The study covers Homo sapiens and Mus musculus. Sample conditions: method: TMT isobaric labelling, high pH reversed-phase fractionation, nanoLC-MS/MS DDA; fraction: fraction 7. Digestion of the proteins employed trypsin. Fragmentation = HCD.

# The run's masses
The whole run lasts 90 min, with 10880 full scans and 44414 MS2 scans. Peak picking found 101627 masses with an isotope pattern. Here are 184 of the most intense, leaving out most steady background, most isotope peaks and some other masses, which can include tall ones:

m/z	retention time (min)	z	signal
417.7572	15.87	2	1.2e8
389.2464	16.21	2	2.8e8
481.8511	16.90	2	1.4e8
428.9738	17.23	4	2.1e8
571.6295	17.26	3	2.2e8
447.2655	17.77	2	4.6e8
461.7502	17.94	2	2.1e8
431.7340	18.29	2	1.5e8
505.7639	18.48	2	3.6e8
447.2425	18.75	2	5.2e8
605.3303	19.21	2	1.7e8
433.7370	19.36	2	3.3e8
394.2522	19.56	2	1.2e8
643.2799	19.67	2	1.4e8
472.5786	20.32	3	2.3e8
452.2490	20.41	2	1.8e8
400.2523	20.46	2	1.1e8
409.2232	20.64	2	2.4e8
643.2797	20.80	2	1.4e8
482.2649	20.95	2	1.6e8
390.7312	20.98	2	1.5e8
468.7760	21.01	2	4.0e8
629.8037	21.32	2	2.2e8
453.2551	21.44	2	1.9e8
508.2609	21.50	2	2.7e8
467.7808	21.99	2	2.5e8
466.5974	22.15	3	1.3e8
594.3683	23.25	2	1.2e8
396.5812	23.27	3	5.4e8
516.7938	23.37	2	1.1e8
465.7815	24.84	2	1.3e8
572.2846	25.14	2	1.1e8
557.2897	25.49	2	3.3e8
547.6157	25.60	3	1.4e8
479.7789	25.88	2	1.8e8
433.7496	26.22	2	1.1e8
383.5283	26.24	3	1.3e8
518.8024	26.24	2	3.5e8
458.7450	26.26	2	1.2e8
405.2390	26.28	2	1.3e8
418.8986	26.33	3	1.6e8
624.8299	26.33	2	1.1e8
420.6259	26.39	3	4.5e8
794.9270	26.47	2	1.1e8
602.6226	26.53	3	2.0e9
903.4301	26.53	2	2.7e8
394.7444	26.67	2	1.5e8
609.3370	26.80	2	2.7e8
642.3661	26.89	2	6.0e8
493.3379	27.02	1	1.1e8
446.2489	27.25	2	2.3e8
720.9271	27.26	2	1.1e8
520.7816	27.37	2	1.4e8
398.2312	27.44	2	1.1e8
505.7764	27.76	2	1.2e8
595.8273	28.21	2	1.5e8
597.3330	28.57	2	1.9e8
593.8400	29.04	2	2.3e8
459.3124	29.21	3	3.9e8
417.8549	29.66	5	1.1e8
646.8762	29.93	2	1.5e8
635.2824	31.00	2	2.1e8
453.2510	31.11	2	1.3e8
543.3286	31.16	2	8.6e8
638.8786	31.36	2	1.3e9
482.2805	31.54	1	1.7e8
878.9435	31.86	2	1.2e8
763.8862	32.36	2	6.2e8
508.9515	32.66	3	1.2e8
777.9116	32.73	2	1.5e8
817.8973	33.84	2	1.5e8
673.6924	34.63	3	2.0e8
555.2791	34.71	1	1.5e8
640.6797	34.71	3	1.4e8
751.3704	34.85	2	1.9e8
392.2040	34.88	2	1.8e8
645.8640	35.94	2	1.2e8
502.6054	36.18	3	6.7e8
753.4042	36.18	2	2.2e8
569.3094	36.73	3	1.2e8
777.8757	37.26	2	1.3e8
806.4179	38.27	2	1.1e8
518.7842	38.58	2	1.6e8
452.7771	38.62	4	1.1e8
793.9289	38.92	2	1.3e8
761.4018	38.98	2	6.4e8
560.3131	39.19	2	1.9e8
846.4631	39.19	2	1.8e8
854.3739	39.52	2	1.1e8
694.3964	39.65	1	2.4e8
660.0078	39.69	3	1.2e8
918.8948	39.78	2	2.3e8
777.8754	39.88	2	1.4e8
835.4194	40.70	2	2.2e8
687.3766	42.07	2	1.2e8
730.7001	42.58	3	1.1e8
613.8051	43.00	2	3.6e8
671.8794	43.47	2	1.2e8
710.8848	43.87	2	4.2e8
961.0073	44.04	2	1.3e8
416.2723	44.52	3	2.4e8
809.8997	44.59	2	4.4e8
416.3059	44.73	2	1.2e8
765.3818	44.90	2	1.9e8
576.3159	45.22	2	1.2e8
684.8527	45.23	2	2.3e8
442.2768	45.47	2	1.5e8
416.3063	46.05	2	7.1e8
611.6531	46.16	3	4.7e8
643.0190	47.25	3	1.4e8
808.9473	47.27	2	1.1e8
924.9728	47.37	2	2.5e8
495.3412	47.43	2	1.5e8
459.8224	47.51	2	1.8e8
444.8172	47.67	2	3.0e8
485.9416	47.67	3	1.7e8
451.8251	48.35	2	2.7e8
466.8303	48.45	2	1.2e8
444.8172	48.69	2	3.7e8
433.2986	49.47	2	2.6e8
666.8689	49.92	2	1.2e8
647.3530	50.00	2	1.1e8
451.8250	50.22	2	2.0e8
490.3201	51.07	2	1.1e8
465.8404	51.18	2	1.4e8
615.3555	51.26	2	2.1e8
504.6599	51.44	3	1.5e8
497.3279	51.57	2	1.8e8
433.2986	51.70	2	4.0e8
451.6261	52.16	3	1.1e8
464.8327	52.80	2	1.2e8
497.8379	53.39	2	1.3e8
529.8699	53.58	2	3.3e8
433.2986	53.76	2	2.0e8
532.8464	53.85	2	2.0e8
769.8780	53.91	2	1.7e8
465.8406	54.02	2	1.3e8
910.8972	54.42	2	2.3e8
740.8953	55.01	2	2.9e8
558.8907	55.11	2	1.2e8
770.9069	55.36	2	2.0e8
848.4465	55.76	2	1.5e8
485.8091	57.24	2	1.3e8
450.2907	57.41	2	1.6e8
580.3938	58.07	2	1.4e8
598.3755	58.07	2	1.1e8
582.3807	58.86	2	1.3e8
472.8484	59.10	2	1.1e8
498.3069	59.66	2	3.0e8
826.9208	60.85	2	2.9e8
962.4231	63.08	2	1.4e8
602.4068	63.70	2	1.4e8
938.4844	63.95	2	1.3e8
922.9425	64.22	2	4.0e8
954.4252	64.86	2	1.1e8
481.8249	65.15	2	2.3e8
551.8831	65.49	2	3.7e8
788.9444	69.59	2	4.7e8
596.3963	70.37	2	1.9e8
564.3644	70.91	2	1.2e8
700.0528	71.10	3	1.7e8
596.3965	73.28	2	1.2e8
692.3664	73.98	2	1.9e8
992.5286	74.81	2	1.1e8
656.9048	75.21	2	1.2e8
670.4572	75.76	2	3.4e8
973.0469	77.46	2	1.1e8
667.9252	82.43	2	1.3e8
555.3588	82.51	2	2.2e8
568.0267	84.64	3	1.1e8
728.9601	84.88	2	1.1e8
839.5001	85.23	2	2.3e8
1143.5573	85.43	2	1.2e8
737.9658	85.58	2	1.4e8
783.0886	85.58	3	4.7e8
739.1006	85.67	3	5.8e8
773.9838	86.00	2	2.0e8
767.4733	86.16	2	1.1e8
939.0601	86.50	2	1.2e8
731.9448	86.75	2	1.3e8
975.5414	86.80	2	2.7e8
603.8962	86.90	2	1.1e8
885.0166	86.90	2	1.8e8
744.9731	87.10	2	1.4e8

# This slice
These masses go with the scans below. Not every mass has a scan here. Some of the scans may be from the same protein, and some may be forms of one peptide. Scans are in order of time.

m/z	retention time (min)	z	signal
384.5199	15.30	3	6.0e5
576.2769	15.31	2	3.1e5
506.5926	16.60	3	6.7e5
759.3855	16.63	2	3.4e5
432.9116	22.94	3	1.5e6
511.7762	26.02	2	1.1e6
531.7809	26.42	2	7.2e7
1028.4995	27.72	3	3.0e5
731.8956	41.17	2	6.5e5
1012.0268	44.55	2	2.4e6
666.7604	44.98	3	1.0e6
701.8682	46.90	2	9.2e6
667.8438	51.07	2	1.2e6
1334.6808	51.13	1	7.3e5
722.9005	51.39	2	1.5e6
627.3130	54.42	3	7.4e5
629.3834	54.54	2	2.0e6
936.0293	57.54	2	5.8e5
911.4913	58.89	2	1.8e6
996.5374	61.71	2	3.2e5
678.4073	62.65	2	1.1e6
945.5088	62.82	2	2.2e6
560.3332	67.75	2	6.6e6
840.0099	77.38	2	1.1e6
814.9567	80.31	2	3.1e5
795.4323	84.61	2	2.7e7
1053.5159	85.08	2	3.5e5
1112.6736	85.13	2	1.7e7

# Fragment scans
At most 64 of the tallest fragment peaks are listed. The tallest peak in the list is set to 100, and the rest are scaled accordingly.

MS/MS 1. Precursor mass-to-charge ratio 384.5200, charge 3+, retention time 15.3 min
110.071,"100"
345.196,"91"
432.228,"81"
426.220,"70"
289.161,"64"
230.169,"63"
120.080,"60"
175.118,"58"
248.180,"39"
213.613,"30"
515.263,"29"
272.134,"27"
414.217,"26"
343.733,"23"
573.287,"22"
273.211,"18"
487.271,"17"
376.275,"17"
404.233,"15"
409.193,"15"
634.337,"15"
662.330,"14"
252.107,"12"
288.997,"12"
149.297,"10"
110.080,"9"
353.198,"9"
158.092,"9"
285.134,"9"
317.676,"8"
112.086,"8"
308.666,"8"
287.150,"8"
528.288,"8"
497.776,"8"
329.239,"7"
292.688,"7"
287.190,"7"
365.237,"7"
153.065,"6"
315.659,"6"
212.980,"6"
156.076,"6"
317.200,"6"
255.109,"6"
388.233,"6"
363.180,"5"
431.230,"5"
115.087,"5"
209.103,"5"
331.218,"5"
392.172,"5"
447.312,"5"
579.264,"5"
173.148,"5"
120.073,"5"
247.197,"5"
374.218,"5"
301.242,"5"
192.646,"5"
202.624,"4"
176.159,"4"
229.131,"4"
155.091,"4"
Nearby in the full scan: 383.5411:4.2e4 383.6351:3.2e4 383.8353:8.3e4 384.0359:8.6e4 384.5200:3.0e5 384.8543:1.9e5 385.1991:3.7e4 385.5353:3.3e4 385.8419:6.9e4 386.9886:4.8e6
Ion assignments: 110.071 = immonium H, 112.086 = immonium R-NH3, 120.080 = immonium F, 158.092 = y1-NH3, 175.118 = y1, 213.613 = y3²⁺, 230.169 = cleaved tag, 252.107 = int. HN, 272.134 = y2-NH3, 285.134 = int. FH, 287.150 = y4²⁺, 289.161 = y2, 317.200 = a1, 345.196 = b1, 404.233 = a2, 409.193 = y3-NH3, 414.217 = b2-H2O, 426.220 = y3, 432.228 = b2, 515.263 = b3-CH4SO, 573.287 = y4, 579.264 = b3, 662.330 = b4-CH4SO
Interpretation: [TMT6plex]-N[Deamidated]SM[Oxidation]FHNR - 99%

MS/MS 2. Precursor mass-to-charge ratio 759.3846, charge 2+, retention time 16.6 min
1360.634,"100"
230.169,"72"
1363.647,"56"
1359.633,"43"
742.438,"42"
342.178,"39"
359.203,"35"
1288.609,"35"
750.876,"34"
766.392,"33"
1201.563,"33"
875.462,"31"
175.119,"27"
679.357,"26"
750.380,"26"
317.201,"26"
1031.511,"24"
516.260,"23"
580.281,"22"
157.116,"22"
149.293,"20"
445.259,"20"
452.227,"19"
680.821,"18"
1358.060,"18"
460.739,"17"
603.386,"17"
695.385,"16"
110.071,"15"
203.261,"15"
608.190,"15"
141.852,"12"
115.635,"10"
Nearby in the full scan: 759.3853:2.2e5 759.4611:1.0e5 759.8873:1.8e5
Ion assignments: 110.071 = immonium H, 175.119 = y1, 230.169 = cleaved tag, 317.201 = b1, 342.178 = y3-NH3, 359.203 = y3, 445.259 = b2, 452.227 = b6²⁺, 516.260 = b7²⁺, 580.281 = b8²⁺, 679.357 = b4, 750.380 = p-H2O²⁺, 750.876 = p-NH3²⁺, 766.392 = b5, 1031.511 = b7, 1201.563 = y10
Interpretation: [TMT6plex]-SQSFSHQQPSR - 99%

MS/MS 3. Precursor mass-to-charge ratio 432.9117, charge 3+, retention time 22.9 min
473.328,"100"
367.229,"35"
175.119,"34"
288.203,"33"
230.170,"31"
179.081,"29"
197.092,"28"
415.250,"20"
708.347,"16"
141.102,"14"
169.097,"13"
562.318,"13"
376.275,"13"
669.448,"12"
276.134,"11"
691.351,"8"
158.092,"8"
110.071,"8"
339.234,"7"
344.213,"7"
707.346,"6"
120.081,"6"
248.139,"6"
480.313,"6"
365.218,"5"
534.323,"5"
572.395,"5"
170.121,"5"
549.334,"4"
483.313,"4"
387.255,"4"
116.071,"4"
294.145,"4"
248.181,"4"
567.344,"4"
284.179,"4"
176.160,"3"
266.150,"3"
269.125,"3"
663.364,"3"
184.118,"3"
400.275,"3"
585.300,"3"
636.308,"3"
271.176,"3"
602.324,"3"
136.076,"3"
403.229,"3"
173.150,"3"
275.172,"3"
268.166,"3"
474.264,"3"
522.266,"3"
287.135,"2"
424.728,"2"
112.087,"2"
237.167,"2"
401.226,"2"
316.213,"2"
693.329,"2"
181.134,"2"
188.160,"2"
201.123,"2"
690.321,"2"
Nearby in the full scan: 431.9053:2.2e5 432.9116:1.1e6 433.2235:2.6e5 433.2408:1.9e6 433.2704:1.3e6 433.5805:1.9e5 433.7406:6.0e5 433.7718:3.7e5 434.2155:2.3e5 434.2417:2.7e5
Ion assignments: 110.071 = immonium H, 112.087 = immonium R-NH3, 158.092 = y1-NH3, 175.119 = y1, 184.118 = b1²⁺, 230.170 = cleaved tag, 271.176 = y2-NH3, 275.172 = b3-H2O²⁺, 284.179 = b3²⁺, 288.203 = y2, 339.234 = a1, 367.229 = b1, 403.229 = y3, 474.264 = y4, 480.313 = b2, 549.334 = b3-H2O, 567.344 = b3, 585.300 = y5-NH3, 602.324 = y5
Interpretation: [TMT6plex]-HLSQQADLR - 99%

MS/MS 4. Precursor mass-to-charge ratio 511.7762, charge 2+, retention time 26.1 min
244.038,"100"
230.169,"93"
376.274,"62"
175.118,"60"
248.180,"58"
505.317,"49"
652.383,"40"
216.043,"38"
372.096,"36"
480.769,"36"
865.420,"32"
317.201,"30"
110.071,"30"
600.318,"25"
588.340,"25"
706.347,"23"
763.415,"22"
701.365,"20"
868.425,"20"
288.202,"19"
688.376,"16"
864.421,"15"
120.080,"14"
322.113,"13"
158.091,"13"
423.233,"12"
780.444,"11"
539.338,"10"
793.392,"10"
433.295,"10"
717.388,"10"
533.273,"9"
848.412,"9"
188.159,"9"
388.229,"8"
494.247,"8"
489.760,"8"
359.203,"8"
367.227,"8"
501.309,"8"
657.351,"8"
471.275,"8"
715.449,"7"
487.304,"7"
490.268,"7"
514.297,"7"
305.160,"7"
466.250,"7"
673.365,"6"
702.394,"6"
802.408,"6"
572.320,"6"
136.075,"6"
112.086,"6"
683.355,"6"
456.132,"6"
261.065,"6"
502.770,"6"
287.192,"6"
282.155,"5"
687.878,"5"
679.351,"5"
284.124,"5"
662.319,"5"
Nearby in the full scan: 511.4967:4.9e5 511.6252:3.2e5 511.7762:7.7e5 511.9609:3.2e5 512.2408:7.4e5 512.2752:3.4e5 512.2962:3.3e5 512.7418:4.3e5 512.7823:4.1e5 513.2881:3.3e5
Ion assignments: 112.086 = immonium R-NH3, 120.080 = immonium F, 158.091 = y1-NH3, 175.118 = y1, 230.169 = cleaved tag, 305.160 = y2-NH3, 317.201 = b1, 423.233 = y3, 471.275 = b3, 502.770 = p-H2O²⁺, 572.320 = a4, 600.318 = b4, 673.365 = a5, 683.355 = b5-H2O, 701.365 = b5, 706.347 = y6
Interpretation: [TMT6plex]-SPGETFR - 55%; else anything else - 45%

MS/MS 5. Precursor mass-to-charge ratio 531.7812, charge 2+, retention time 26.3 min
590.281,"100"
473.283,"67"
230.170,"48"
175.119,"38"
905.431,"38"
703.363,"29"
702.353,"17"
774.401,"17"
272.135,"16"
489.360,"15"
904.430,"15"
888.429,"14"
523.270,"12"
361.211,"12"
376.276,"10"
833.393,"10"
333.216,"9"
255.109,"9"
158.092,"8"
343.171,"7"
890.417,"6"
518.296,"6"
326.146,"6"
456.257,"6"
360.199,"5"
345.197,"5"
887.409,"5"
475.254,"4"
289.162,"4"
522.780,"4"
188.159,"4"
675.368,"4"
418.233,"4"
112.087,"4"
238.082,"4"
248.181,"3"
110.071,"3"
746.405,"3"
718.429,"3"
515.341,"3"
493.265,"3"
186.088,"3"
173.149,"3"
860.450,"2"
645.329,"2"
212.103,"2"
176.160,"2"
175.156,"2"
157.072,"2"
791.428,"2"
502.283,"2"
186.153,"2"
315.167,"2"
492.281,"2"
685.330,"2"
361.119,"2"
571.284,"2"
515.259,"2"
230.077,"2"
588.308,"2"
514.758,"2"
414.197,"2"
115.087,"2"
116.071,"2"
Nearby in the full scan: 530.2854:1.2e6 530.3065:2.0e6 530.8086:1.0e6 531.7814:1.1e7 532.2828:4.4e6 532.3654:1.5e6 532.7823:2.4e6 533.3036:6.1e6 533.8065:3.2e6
Ion assignments: 112.087 = immonium R-NH3, 158.092 = y1-NH3, 175.119 = y1, 186.088 = int. AN, 230.077 = int. GGD, 230.170 = cleaved tag, 272.135 = y2-NH3, 289.162 = y2, 333.216 = a1, 343.171 = y3-NH3, 360.199 = y3, 361.211 = b1, 414.197 = int. DIAN, 418.233 = b2, 456.257 = y4-NH3, 473.283 = y4, 475.254 = b3, 522.780 = p-H2O²⁺, 523.270 = p-NH3²⁺, 571.284 = y5-NH3, 588.308 = y5, 590.281 = b4, 645.329 = y6, 675.368 = a5, 685.330 = y7-NH3, 702.353 = y7, 703.363 = b5, 746.405 = a6, 774.401 = b6
Interpretation: [TMT6plex]-MGGDIANR - 99%

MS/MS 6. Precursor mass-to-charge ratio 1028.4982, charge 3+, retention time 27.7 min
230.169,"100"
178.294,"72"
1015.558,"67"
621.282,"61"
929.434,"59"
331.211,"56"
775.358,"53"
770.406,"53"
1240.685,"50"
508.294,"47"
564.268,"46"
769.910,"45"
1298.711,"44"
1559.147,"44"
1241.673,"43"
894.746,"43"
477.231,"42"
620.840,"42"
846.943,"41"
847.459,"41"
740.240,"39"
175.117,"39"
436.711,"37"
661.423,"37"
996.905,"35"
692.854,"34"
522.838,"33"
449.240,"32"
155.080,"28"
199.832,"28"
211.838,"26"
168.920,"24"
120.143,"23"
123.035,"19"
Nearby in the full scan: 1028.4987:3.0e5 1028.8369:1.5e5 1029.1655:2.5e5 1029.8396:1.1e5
Ion assignments: 155.080 = int. GP, 175.117 = y1, 230.169 = cleaved tag, 331.211 = y3²⁺, 449.240 = a2, 477.231 = b2, 508.294 = y7²⁺, 564.268 = b3, 620.840 = y10²⁺, 621.282 = b4, 661.423 = y3, 769.910 = y14²⁺, 770.406 = y14²⁺ iso1, 775.358 = b6, 846.943 = y16²⁺, 929.434 = b8, 1015.558 = y7, 1240.685 = y10
Interpretation: [TMT6plex]-SC[Carbamidomethyl]SGPGPGSSSGSGPGPGSGPGAPAADK[TMT6plex]ER - 90%

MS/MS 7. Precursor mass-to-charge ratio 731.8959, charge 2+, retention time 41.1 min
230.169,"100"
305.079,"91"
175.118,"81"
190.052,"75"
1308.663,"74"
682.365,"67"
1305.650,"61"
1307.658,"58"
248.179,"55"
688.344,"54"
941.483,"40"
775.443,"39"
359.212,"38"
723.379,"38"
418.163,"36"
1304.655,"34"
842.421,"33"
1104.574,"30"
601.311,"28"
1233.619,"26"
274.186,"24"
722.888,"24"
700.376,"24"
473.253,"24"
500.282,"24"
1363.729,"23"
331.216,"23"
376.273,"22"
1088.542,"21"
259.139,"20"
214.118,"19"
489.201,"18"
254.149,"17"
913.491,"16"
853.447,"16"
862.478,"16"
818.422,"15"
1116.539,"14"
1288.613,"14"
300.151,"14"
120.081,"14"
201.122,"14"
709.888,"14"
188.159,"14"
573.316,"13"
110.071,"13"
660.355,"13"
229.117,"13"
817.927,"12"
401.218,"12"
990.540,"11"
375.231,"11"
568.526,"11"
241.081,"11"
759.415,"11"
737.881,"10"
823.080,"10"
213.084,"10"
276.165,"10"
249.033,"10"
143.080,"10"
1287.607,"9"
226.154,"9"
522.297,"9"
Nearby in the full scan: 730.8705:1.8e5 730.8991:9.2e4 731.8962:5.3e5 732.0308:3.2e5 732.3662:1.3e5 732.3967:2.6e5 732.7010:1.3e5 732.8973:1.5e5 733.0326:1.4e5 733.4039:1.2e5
Ion assignments: 120.081 = immonium F, 175.118 = y1, 230.169 = cleaved tag, 254.149 = int. PGV, 259.139 = y2-NH3, 276.165 = y2, 331.216 = a1, 359.212 = b1, 375.231 = y3, 401.218 = int. PGVF, 473.253 = b2, 500.282 = int. PGVFV, 522.297 = y4, 573.316 = a3, 601.311 = b3, 688.344 = b4, 722.888 = p-H2O²⁺, 723.379 = p-NH3²⁺, 775.443 = y7, 842.421 = b6, 862.478 = y8, 913.491 = a7, 941.483 = b7, 990.540 = y9, 1088.542 = b8, 1104.574 = y10
Interpretation: [TMT6plex]-ENQSPGVFVTR - 99%

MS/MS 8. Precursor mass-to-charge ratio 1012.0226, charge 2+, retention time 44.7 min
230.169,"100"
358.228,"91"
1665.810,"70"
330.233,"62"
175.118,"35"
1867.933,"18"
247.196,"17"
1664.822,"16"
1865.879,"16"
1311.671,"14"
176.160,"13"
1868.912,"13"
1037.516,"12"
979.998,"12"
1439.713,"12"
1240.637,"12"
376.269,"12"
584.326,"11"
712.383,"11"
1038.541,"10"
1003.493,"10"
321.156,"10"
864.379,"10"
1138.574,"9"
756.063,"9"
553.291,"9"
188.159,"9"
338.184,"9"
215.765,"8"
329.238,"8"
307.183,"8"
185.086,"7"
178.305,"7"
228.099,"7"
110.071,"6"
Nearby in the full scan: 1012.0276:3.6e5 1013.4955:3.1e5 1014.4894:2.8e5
Ion assignments: 175.118 = y1, 230.169 = cleaved tag, 321.156 = y2-NH3, 330.233 = a1, 338.184 = y2, 358.228 = b1, 584.326 = b3, 712.383 = b4, 1003.493 = p-NH3²⁺, 1038.541 = y9, 1240.637 = y11, 1311.671 = y12, 1439.713 = y13, 1665.810 = y15
Interpretation: [TMT6plex]-QPEQATTSN[Deamidated]QVASLYR - 40%; else [TMT6plex]-QPEQATTSNQ[Deamidated]VASLYR - 15%; else anything else - 45%

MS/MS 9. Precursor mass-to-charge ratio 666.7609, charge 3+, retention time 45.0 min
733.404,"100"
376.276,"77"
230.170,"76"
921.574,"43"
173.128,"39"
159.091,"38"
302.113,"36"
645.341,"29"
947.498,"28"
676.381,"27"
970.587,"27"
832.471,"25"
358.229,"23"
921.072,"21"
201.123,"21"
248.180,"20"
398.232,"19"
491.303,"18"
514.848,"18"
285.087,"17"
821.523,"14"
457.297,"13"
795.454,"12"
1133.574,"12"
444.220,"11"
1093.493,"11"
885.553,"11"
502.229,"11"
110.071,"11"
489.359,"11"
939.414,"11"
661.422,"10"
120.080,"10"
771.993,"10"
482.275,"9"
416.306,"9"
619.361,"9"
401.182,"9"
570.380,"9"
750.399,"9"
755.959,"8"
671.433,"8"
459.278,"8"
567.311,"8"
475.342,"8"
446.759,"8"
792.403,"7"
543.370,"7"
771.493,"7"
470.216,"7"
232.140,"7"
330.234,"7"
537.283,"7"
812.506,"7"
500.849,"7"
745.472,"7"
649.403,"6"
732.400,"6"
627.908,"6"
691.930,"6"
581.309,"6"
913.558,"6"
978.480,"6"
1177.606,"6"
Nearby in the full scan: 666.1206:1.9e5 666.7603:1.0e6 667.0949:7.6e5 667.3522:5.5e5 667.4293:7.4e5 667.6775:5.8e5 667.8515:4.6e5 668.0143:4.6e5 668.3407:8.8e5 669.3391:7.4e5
Ion assignments: 230.170 = cleaved tag, 330.234 = a1, 358.229 = b1, 376.276 = y1, 457.297 = b2, 489.359 = y2, 514.848 = b5²⁺, 570.380 = b3, 671.433 = b4, 745.472 = y4, 771.493 = y9²⁺, 771.993 = y9²⁺ iso1, 812.506 = y10-NH3²⁺, 970.587 = y6
Interpretation: [TMT6plex]-QVLTK[TMT6plex]PQQQIK[TMT6plex] - 99%

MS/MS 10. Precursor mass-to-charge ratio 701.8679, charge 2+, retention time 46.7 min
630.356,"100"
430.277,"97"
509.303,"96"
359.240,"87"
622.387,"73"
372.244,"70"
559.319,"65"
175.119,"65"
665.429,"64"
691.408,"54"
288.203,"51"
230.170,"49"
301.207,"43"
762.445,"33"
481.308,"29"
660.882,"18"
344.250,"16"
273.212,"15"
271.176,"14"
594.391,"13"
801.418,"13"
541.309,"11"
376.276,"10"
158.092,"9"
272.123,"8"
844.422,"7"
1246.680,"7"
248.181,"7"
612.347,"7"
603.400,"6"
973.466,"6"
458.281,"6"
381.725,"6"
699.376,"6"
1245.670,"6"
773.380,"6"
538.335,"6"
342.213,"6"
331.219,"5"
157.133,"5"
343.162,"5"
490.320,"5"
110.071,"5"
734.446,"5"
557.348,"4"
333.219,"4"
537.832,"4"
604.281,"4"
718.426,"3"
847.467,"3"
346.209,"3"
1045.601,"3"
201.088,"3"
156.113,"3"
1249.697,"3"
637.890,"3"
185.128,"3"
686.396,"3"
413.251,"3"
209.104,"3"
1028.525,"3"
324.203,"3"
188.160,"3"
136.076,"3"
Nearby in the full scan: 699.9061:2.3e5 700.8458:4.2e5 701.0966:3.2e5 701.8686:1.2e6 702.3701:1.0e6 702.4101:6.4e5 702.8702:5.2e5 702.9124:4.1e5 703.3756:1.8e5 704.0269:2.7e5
Ion assignments: 110.071 = immonium H, 157.133 = int. AL-CO, 158.092 = y1-NH3, 175.119 = y1, 185.128 = int. AL, 201.088 = int. AE, 209.104 = int. AH, 230.170 = cleaved tag, 271.176 = y2-NH3, 272.123 = int. AEA, 273.212 = a1, 288.203 = y2, 301.207 = b1, 342.213 = y3-NH3, 343.162 = int. AEAA, 344.250 = a2, 359.240 = y3, 372.244 = b2, 413.251 = y4-NH3, 430.277 = y4, 481.308 = a3, 509.303 = b3, 541.309 = y5-H2O, 559.319 = y5, 594.391 = a4, 612.347 = y6-H2O, 622.387 = b4, 630.356 = y6, 773.380 = b5, 844.422 = b6, 973.466 = b7
Interpretation: [TMT6plex]-AAHLC[Trioxidation]AEAALR - 90%

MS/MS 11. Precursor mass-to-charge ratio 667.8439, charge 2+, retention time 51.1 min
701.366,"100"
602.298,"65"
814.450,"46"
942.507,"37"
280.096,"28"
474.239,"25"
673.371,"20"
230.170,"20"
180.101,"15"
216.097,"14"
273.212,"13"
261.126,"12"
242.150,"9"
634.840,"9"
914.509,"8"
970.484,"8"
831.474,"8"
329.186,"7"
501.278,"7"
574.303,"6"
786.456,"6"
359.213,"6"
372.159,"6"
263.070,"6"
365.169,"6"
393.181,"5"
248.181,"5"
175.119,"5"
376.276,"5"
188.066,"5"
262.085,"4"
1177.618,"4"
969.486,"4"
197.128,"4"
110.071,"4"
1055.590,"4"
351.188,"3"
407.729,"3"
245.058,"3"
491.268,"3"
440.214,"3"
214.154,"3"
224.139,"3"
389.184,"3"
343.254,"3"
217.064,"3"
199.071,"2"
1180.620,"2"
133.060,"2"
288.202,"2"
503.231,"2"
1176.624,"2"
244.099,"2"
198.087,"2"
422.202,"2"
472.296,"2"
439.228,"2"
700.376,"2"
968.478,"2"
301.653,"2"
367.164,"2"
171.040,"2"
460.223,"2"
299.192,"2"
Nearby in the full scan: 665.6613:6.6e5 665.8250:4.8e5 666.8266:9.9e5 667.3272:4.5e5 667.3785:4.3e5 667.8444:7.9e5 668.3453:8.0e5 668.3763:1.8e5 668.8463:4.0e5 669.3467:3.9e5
Ion assignments: 133.060 = y1, 214.154 = int. IQ-CO, 216.097 = y2-CH4SO, 230.170 = cleaved tag, 242.150 = int. IQ, 261.126 = int. LM[Oxidation], 262.085 = y2-H2O, 263.070 = y2-NH3, 280.096 = y2, 359.213 = b1, 389.184 = int. QLM[Oxidation], 393.181 = y3, 474.239 = b2, 503.231 = y4-H2O, 574.303 = a3, 602.298 = b3, 673.371 = a4, 701.366 = b4, 786.456 = a5, 814.450 = b5, 914.509 = a6, 942.507 = b6, 1055.590 = b7
Interpretation: [TMT6plex]-EDQVIQLM[Oxidation]N - 99%

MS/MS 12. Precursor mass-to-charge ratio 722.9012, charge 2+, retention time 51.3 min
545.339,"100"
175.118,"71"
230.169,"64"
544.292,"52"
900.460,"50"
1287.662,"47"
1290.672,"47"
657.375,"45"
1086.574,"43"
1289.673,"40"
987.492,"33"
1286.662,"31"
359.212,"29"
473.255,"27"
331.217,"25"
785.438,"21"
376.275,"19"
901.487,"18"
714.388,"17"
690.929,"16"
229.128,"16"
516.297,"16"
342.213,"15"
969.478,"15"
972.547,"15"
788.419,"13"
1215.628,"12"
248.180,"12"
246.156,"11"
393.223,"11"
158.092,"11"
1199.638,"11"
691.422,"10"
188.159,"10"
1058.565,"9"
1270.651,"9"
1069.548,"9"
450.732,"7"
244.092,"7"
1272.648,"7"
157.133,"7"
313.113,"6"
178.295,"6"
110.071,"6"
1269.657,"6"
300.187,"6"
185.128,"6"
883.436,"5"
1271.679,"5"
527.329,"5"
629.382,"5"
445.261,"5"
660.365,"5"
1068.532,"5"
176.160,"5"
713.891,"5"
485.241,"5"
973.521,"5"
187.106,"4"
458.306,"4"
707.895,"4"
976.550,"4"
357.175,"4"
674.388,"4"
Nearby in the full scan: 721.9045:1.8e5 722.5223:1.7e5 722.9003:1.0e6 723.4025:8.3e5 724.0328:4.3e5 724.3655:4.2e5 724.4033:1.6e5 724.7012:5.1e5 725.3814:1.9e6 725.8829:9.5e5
Ion assignments: 157.133 = int. AL-CO, 158.092 = y1-NH3, 175.118 = y1, 185.128 = int. AL, 187.106 = int. SV, 229.128 = y2-NH3, 230.169 = cleaved tag, 244.092 = int. QD, 246.156 = y2, 331.217 = a1, 342.213 = y3-NH3, 357.175 = int. LQD, 359.212 = b1, 445.261 = a2, 458.306 = y4, 473.255 = b2, 516.297 = a3, 527.329 = y5-H2O, 544.292 = b3, 545.339 = y5, 629.382 = a4, 657.375 = b4, 660.365 = y6, 713.891 = p-H2O²⁺, 714.388 = p-NH3²⁺, 785.438 = b5, 788.419 = y7, 883.436 = b6-NH3, 900.460 = b6, 969.478 = b7-H2O, 972.547 = y9, 987.492 = b7, 1199.638 = b9
Interpretation: [TMT6plex]-ENALQDSVLAR - 99%

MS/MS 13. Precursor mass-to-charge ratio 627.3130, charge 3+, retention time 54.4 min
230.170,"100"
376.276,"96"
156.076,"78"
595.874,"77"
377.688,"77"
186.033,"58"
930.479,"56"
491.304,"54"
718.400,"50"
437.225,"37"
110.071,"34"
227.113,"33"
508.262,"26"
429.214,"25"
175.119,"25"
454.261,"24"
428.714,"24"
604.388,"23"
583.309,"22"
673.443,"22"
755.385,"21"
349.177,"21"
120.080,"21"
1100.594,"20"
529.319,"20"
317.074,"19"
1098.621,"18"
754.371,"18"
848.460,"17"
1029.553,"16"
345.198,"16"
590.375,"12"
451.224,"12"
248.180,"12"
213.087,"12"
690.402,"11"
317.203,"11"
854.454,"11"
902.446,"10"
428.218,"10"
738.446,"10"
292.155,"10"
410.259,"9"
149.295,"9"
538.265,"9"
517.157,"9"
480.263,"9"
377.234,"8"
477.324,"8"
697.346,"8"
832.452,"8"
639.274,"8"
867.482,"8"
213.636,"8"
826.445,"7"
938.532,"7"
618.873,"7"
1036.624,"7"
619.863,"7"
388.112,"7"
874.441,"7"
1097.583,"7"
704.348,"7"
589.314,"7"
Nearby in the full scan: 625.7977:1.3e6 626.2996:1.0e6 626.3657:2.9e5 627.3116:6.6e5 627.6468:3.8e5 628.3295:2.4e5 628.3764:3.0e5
Ion assignments: 110.071 = immonium H, 120.080 = immonium F, 230.170 = cleaved tag, 292.155 = b3²⁺, 317.203 = b1, 349.177 = b4²⁺, 376.276 = y1, 377.688 = b5²⁺, 451.224 = b6²⁺, 454.261 = b2, 491.304 = y2, 583.309 = b3, 604.388 = y3, 697.346 = b4, 754.371 = b5, 848.460 = y5
Interpretation: [TMT6plex]-SHENGFMEDLDK[TMT6plex] - 99%

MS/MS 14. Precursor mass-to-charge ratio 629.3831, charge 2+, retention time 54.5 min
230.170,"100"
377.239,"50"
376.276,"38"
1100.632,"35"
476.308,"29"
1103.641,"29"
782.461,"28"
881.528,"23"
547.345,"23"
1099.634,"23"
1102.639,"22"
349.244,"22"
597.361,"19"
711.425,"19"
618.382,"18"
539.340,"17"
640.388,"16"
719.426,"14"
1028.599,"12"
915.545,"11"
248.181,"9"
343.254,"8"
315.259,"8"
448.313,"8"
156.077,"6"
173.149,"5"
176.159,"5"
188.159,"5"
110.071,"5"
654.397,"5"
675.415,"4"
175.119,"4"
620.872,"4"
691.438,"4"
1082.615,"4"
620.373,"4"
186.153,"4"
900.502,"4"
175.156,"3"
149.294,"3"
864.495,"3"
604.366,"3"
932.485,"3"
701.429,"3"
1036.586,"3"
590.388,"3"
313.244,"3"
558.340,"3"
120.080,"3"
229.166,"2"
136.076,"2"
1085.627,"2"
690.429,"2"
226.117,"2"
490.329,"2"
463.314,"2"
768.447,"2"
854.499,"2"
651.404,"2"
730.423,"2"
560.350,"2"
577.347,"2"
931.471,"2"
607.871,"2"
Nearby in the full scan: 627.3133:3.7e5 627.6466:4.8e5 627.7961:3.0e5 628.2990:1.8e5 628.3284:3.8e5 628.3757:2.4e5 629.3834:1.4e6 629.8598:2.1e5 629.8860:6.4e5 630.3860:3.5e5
Ion assignments: 120.080 = immonium F, 136.076 = immonium Y, 230.170 = cleaved tag, 349.244 = a1, 376.276 = y1, 377.239 = b1, 448.313 = a2, 476.308 = b2, 539.340 = y2, 547.345 = b3, 590.388 = a4, 618.382 = b4, 620.872 = p-NH3²⁺, 640.388 = y3, 691.438 = a5, 711.425 = y4, 719.426 = b5, 782.461 = y5, 881.528 = y6
Interpretation: [TMT6plex]-FVAATYK[TMT6plex] - 99%

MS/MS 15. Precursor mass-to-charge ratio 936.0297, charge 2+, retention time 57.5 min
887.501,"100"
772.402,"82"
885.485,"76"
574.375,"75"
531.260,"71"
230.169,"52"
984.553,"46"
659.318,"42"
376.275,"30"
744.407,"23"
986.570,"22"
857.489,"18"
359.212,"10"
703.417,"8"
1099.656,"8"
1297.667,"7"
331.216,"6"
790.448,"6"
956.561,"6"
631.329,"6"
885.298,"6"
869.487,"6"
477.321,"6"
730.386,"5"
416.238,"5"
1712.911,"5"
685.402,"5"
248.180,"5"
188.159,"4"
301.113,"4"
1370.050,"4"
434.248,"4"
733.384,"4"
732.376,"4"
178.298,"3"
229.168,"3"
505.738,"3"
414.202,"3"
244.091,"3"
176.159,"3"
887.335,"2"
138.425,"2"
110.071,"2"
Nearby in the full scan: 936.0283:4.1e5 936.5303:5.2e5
Ion assignments: 230.169 = cleaved tag, 244.091 = int. DQ, 301.113 = int. GDQ, 331.216 = a1, 359.212 = b1, 376.275 = y1, 416.238 = b2, 477.321 = y2, 531.260 = b3, 574.375 = y3, 659.318 = b4, 685.402 = y4-H2O, 703.417 = y4, 744.407 = a5, 772.402 = b5, 790.448 = y5, 857.489 = a6, 869.487 = y6-H2O, 885.485 = b6, 887.501 = y6, 956.561 = a7, 984.553 = b7, 986.570 = y7, 1099.656 = y8
Interpretation: [TMT6plex]-EGDQLIVPSEPTK[TMT6plex] - 99%

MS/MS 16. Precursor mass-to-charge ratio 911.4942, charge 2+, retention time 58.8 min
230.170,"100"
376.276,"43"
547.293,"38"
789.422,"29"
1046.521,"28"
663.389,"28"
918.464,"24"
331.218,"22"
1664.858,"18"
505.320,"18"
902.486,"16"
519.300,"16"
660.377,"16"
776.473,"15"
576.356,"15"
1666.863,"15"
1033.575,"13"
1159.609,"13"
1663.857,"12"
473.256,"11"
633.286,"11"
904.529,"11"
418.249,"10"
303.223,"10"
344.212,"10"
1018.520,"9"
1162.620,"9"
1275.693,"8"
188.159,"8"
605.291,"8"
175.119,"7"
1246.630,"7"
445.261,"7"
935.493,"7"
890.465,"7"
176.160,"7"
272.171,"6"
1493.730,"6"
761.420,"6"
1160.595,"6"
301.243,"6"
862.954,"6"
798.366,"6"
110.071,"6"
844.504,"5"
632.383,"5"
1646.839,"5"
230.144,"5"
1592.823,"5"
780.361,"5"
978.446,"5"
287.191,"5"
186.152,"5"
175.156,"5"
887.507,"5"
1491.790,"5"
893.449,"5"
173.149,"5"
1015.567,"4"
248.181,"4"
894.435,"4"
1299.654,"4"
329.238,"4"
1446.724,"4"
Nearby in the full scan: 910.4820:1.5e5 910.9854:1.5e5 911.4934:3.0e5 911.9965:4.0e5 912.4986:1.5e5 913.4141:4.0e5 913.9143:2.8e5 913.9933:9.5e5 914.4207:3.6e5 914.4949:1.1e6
Ion assignments: 230.170 = cleaved tag, 303.223 = a1, 331.218 = b1, 376.276 = y1, 418.249 = b2, 505.320 = y2, 519.300 = a3, 547.293 = b3, 576.356 = y3, 632.383 = a4, 660.377 = b4, 663.389 = y4, 761.420 = a5, 776.473 = y5, 789.422 = b5, 887.507 = y6-NH3, 890.465 = a6, 902.486 = p-H2O²⁺, 904.529 = y6, 918.464 = b6, 1015.567 = y7-H2O, 1018.520 = a7, 1033.575 = y7, 1046.521 = b7, 1159.609 = b8, 1162.620 = y8, 1246.630 = b9, 1275.693 = y9, 1299.654 = b10-H2O, 1446.724 = b11
Interpretation: [TMT6plex]-TSELEEQLSAEK[TMT6plex] - 99%

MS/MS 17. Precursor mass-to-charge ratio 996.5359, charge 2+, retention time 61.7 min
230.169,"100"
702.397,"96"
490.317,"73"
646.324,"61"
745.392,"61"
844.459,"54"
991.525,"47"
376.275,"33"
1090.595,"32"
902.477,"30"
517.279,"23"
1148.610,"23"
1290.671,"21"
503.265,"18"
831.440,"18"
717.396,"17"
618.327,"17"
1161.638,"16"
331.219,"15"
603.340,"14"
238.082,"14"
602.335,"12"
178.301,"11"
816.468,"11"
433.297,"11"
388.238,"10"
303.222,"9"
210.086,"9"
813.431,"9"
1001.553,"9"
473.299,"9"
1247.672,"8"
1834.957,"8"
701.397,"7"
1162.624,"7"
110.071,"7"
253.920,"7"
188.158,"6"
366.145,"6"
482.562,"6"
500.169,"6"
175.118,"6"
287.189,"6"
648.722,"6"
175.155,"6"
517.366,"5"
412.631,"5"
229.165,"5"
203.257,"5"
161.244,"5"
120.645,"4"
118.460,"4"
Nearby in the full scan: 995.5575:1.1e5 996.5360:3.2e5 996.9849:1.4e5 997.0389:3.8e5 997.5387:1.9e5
Ion assignments: 230.169 = cleaved tag, 303.222 = a1, 331.219 = b1, 376.275 = y1, 388.238 = b2, 490.317 = y2, 517.279 = b3, 618.327 = a4, 646.324 = b4, 702.397 = y4, 717.396 = a5, 745.392 = b5, 813.431 = y5-H2O, 816.468 = a6, 831.440 = y5, 844.459 = b6, 902.477 = y6, 991.525 = b7, 1001.553 = y7, 1090.595 = b8, 1148.610 = y8, 1161.638 = b9, 1247.672 = y9, 1290.671 = b10
Interpretation: [TMT6plex]-TGQ[Deamidated]EVVFVAEPDNK[TMT6plex] - 99%

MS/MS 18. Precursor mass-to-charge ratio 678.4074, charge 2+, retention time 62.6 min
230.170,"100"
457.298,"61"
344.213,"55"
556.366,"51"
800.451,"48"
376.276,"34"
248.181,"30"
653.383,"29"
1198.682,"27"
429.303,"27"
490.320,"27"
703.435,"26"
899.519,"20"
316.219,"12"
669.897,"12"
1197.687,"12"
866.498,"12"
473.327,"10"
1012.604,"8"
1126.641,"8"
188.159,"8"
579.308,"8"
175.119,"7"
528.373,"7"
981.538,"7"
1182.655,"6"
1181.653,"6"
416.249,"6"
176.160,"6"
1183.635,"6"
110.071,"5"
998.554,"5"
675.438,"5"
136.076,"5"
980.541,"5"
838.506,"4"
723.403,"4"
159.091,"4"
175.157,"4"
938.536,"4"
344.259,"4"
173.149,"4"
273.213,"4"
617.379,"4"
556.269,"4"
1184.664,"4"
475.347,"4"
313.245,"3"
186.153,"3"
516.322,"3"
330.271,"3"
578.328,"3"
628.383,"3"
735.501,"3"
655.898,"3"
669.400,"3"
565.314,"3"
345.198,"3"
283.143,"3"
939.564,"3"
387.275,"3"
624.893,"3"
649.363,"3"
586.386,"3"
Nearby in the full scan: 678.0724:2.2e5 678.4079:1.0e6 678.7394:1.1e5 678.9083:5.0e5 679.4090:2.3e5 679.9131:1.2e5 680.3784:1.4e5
Ion assignments: 136.076 = immonium Y, 230.170 = cleaved tag, 316.219 = a1, 344.213 = b1, 376.276 = y1, 429.303 = a2, 457.298 = b2, 490.320 = y2, 528.373 = a3, 556.366 = b3, 653.383 = y3, 669.400 = p-H2O²⁺, 669.897 = p-NH3²⁺, 675.438 = a4, 703.435 = b4, 800.451 = y4, 838.506 = a5, 866.498 = b5, 899.519 = y5, 980.541 = b6, 1012.604 = y6
Interpretation: [TMT6plex]-NLVFYNK[TMT6plex] - 99%

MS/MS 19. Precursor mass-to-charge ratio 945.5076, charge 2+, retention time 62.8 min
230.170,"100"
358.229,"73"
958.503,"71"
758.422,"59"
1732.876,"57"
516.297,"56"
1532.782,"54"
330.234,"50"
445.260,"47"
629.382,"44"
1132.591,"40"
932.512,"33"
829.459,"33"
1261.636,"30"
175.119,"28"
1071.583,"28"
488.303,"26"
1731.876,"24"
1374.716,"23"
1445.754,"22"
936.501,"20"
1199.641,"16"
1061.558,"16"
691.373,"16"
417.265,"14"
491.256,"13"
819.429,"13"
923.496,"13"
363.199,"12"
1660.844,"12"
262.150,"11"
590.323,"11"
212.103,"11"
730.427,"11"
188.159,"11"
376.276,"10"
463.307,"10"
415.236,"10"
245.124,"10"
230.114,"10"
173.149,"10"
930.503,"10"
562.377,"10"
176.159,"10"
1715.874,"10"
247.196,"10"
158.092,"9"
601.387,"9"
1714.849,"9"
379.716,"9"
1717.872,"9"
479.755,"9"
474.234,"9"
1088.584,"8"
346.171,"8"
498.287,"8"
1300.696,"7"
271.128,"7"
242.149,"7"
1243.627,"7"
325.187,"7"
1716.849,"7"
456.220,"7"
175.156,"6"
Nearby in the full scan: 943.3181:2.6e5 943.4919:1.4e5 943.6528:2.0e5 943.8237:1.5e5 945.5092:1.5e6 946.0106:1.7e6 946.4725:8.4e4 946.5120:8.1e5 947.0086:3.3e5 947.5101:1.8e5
Ion assignments: 158.092 = y1-NH3, 175.119 = y1, 212.103 = int. QT-H2O, 230.114 = int. QT, 230.170 = cleaved tag, 242.149 = int. LQ, 245.124 = y2-NH3, 262.150 = y2, 330.234 = a1, 346.171 = y3-NH3, 358.229 = b1, 363.199 = y3, 417.265 = a2, 445.260 = b2, 474.234 = y4-NH3, 488.303 = a3, 491.256 = y4, 498.287 = b3-H2O, 516.297 = b3, 590.323 = y5, 601.387 = a4, 629.382 = b4, 691.373 = y6, 730.427 = a5, 758.422 = b5, 819.429 = y7, 829.459 = b6, 930.503 = a7, 932.512 = y8, 936.501 = p-H2O²⁺, 958.503 = b7, 1061.558 = y9, 1071.583 = b8, 1132.591 = y10, 1199.641 = b9, 1243.627 = y11-H2O, 1261.636 = y11, 1300.696 = b10, 1374.716 = y12, 1445.754 = y13, 1532.782 = y14
Interpretation: [TMT6plex]-QSALEAELQTVQTSR - 99%

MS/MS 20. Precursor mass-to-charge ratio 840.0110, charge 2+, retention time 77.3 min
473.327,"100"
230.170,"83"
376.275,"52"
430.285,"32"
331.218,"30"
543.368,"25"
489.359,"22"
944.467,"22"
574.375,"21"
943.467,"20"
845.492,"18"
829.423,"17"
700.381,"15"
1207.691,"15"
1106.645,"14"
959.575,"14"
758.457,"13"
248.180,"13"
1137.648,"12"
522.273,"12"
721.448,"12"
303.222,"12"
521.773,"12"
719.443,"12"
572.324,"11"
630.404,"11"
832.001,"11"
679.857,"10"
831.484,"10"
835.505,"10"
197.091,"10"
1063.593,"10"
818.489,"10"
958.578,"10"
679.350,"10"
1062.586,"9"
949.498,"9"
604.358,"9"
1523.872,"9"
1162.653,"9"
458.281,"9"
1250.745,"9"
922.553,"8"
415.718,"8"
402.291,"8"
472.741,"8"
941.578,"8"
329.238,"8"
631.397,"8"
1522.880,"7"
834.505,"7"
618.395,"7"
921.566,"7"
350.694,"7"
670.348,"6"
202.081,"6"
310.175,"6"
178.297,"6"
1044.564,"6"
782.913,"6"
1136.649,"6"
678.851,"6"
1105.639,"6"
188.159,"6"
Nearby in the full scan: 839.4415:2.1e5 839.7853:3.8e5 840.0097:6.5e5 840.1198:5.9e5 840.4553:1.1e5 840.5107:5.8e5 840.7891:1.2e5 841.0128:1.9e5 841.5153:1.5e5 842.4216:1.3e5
Ion assignments: 230.170 = cleaved tag, 303.222 = a1, 331.218 = b1, 376.275 = y1, 402.291 = a2, 430.285 = b2, 473.327 = y2, 543.368 = b3, 574.375 = y3, 630.404 = b4, 721.448 = y4, 758.457 = b5, 845.492 = b6, 921.566 = y6, 958.578 = b7, 1105.639 = b8, 1136.649 = y8
Interpretation: [TMT6plex]-TVLSQSLFTPK[TMT6plex] - 99%

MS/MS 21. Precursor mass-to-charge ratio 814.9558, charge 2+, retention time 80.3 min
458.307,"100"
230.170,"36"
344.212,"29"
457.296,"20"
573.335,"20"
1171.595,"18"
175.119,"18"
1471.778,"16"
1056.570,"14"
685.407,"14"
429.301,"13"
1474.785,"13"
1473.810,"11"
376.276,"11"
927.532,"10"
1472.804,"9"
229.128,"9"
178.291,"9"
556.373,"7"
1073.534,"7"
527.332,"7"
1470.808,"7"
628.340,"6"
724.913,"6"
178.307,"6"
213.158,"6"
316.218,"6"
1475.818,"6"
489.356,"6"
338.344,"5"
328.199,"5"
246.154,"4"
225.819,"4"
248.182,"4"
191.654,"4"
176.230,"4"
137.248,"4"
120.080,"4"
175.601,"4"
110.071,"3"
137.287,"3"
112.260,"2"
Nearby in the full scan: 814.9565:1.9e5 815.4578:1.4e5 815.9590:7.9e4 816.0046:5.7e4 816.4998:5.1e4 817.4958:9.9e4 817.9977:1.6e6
Ion assignments: 175.119 = y1, 213.158 = int. IV, 229.128 = y2-NH3, 230.170 = cleaved tag, 246.154 = y2, 316.218 = a1, 328.199 = y3-NH3, 344.212 = b1, 429.301 = a2, 457.296 = b2, 458.307 = y4, 573.335 = y5, 685.407 = b4, 927.532 = b6, 1056.570 = b7, 1073.534 = y9, 1171.595 = b8
Interpretation: [TMT6plex]-NIVEEIEDLVAR - 99%

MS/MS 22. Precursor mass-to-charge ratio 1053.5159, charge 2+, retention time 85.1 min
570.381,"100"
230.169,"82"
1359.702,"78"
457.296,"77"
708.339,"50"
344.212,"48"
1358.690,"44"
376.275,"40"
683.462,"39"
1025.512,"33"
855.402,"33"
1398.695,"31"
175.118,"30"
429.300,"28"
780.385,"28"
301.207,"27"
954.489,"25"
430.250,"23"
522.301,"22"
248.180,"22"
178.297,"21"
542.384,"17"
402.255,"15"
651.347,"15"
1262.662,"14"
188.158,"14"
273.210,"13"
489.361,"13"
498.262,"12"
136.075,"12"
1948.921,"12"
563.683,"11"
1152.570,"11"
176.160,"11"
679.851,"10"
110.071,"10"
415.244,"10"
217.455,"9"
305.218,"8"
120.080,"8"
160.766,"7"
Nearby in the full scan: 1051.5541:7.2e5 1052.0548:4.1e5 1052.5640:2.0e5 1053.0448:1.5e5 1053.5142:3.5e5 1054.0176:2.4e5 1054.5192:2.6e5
Ion assignments: 120.080 = immonium F, 136.075 = immonium Y, 175.118 = y1, 230.169 = cleaved tag, 273.210 = a1, 301.207 = b1, 402.255 = a2, 430.250 = b2, 522.301 = y4, 651.347 = y5, 708.339 = b4, 780.385 = y6, 855.402 = b5, 954.489 = b6, 1025.512 = b7, 1152.570 = y10, 1398.695 = y12
Interpretation: [TMT6plex]-AEYDFVAVSDEEISFR - 99%

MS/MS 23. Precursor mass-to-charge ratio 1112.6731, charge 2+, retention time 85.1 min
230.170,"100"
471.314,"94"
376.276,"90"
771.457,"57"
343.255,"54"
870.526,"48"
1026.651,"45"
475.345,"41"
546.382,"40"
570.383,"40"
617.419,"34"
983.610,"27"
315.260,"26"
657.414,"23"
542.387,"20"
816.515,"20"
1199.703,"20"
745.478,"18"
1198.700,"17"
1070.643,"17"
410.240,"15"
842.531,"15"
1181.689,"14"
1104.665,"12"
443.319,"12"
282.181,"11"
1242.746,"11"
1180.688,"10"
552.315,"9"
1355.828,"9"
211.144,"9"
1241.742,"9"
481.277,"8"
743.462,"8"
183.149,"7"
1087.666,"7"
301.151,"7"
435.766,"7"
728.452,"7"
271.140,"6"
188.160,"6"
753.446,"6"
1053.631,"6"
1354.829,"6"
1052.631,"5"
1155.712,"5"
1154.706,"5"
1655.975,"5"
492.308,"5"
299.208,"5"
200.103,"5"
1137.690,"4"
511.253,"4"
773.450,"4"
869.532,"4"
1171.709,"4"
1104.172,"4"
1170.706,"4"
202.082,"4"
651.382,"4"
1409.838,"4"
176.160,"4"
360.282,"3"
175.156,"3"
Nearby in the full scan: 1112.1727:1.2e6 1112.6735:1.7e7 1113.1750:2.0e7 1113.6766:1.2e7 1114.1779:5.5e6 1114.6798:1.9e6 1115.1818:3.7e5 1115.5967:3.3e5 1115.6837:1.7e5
Ion assignments: 183.149 = int. PL-CO, 200.103 = int. AQ, 202.082 = int. SN, 211.144 = int. PL, 230.170 = cleaved tag, 271.140 = int. AQA, 282.181 = int. PLA, 301.151 = int. VSN, 315.260 = a1, 343.255 = b1, 376.276 = y1, 410.240 = int. QPLA, 443.319 = a2, 471.314 = b2, 475.345 = y2, 481.277 = int. PLAQA, 542.387 = a3, 546.382 = y3, 552.315 = int. PLAQAA, 570.383 = b3, 617.419 = y4, 657.414 = b4, 728.452 = y5-NH3, 743.462 = a5, 745.478 = y5, 753.446 = b5-H2O, 771.457 = b5, 816.515 = y6, 842.531 = a6, 870.526 = b6, 983.610 = b7, 1026.651 = y8, 1052.631 = b8-H2O, 1053.631 = b8-H2O iso1, 1070.643 = b8, 1104.172 = p-NH3²⁺, 1137.690 = y9-NH3, 1154.706 = y9, 1155.712 = y9 iso1, 1170.706 = a9, 1171.709 = a9 iso1, 1180.688 = b9-H2O, 1181.689 = b9-H2O iso1, 1198.700 = b9, 1199.703 = b9 iso1, 1241.742 = y10, 1242.746 = y10 iso1, 1354.829 = y11, 1355.828 = y11 iso1
Interpretation: [TMT6plex]-LQVSNVLSQPLAQAAVK[TMT6plex] - 99%

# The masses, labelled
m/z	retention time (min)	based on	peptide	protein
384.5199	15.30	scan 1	[TMT6plex]-N[Deamidated]SM[Oxidation]FHNR	Prmt1
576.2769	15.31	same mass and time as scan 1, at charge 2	[TMT6plex]-N[Deamidated]SM[Oxidation]FHNR	Prmt1
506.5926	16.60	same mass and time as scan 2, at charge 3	[TMT6plex]-SQSFSHQQPSR	Trappc14
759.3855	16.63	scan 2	[TMT6plex]-SQSFSHQQPSR	Trappc14
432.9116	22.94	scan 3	[TMT6plex]-HLSQQADLR	Rpn2
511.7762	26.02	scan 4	[TMT6plex]-SPGETFR (uncertain)	Trappc14, if the peptide is right
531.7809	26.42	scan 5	[TMT6plex]-MGGDIANR	Pa2g4
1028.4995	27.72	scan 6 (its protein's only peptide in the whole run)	[TMT6plex]-SC[Carbamidomethyl]SGPGPGSSSGSGPGPGSGPGAPAADK[TMT6plex]ER	Abtb3 (rests on one peptide)
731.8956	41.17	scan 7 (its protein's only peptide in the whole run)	[TMT6plex]-ENQSPGVFVTR	Dchs2 (rests on one peptide)
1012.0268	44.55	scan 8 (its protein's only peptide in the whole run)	[TMT6plex]-QPEQATTSN[Deamidated]QVASLYR (only a guess)	Lig1, if the peptide is right (rests on one peptide)
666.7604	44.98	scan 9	[TMT6plex]-QVLTK[TMT6plex]PQQQIK[TMT6plex]	Znf532
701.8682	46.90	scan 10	[TMT6plex]-AAHLC[Trioxidation]AEAALR	Pa2g4
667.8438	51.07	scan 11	[TMT6plex]-EDQVIQLM[Oxidation]N	Rpn2
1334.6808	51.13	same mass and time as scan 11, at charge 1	[TMT6plex]-EDQVIQLM[Oxidation]N	Rpn2
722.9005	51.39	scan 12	[TMT6plex]-ENALQDSVLAR	Utrn
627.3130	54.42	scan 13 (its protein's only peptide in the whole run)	[TMT6plex]-SHENGFMEDLDK[TMT6plex]	Grin1 (rests on one peptide)
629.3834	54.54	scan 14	[TMT6plex]-FVAATYK[TMT6plex]	Rpn2
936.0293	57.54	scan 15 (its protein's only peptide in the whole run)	[TMT6plex]-EGDQLIVPSEPTK[TMT6plex]	Lig1 (rests on one peptide)
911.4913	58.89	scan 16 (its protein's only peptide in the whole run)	[TMT6plex]-TSELEEQLSAEK[TMT6plex]	Cttnbp2 (rests on one peptide)
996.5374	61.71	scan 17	[TMT6plex]-TGQ[Deamidated]EVVFVAEPDNK[TMT6plex]	Rpn2
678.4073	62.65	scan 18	[TMT6plex]-NLVFYNK[TMT6plex]	Znf532
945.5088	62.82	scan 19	[TMT6plex]-QSALEAELQTVQTSR	Utrn
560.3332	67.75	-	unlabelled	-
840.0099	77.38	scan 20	[TMT6plex]-TVLSQSLFTPK[TMT6plex]	Rpn2
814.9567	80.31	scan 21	[TMT6plex]-NIVEEIEDLVAR	Rpn2
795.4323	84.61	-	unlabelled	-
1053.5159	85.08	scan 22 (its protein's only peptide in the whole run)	[TMT6plex]-AEYDFVAVSDEEISFR	Pex13 (rests on one peptide)
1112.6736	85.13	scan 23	[TMT6plex]-LQVSNVLSQPLAQAAVK[TMT6plex]	Rpn2

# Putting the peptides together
- Scans 3, 11, 14, 17, 20, 21 and 23: 7 peptides of Dolichyl-diphosphooligosaccharide--protein glycosyltransferase subunit 2 (Rpn2, Q9DBG6). These scans cover residues 170-190, 211-217, 230-238, 290-306, 443-456 and 513-523 of its 631 residues.
- Scans 5 and 10: 2 peptides of Proliferation-associated protein 2G4 (Pa2g4, P50580). These scans cover residues 23-30 and 145-155 of its 394 residues.
- Scans 9 and 18: 2 peptides of Zinc finger protein 532 (Znf532, Q6NXK2). These scans cover residues 541-551 and 651-657 of its 1036 residues.
- Scans 12 and 19: 2 peptides of Utrophin (Utrn, E9Q6R7). These scans cover residues 2433-2447 and 2474-2484 of its 3430 residues.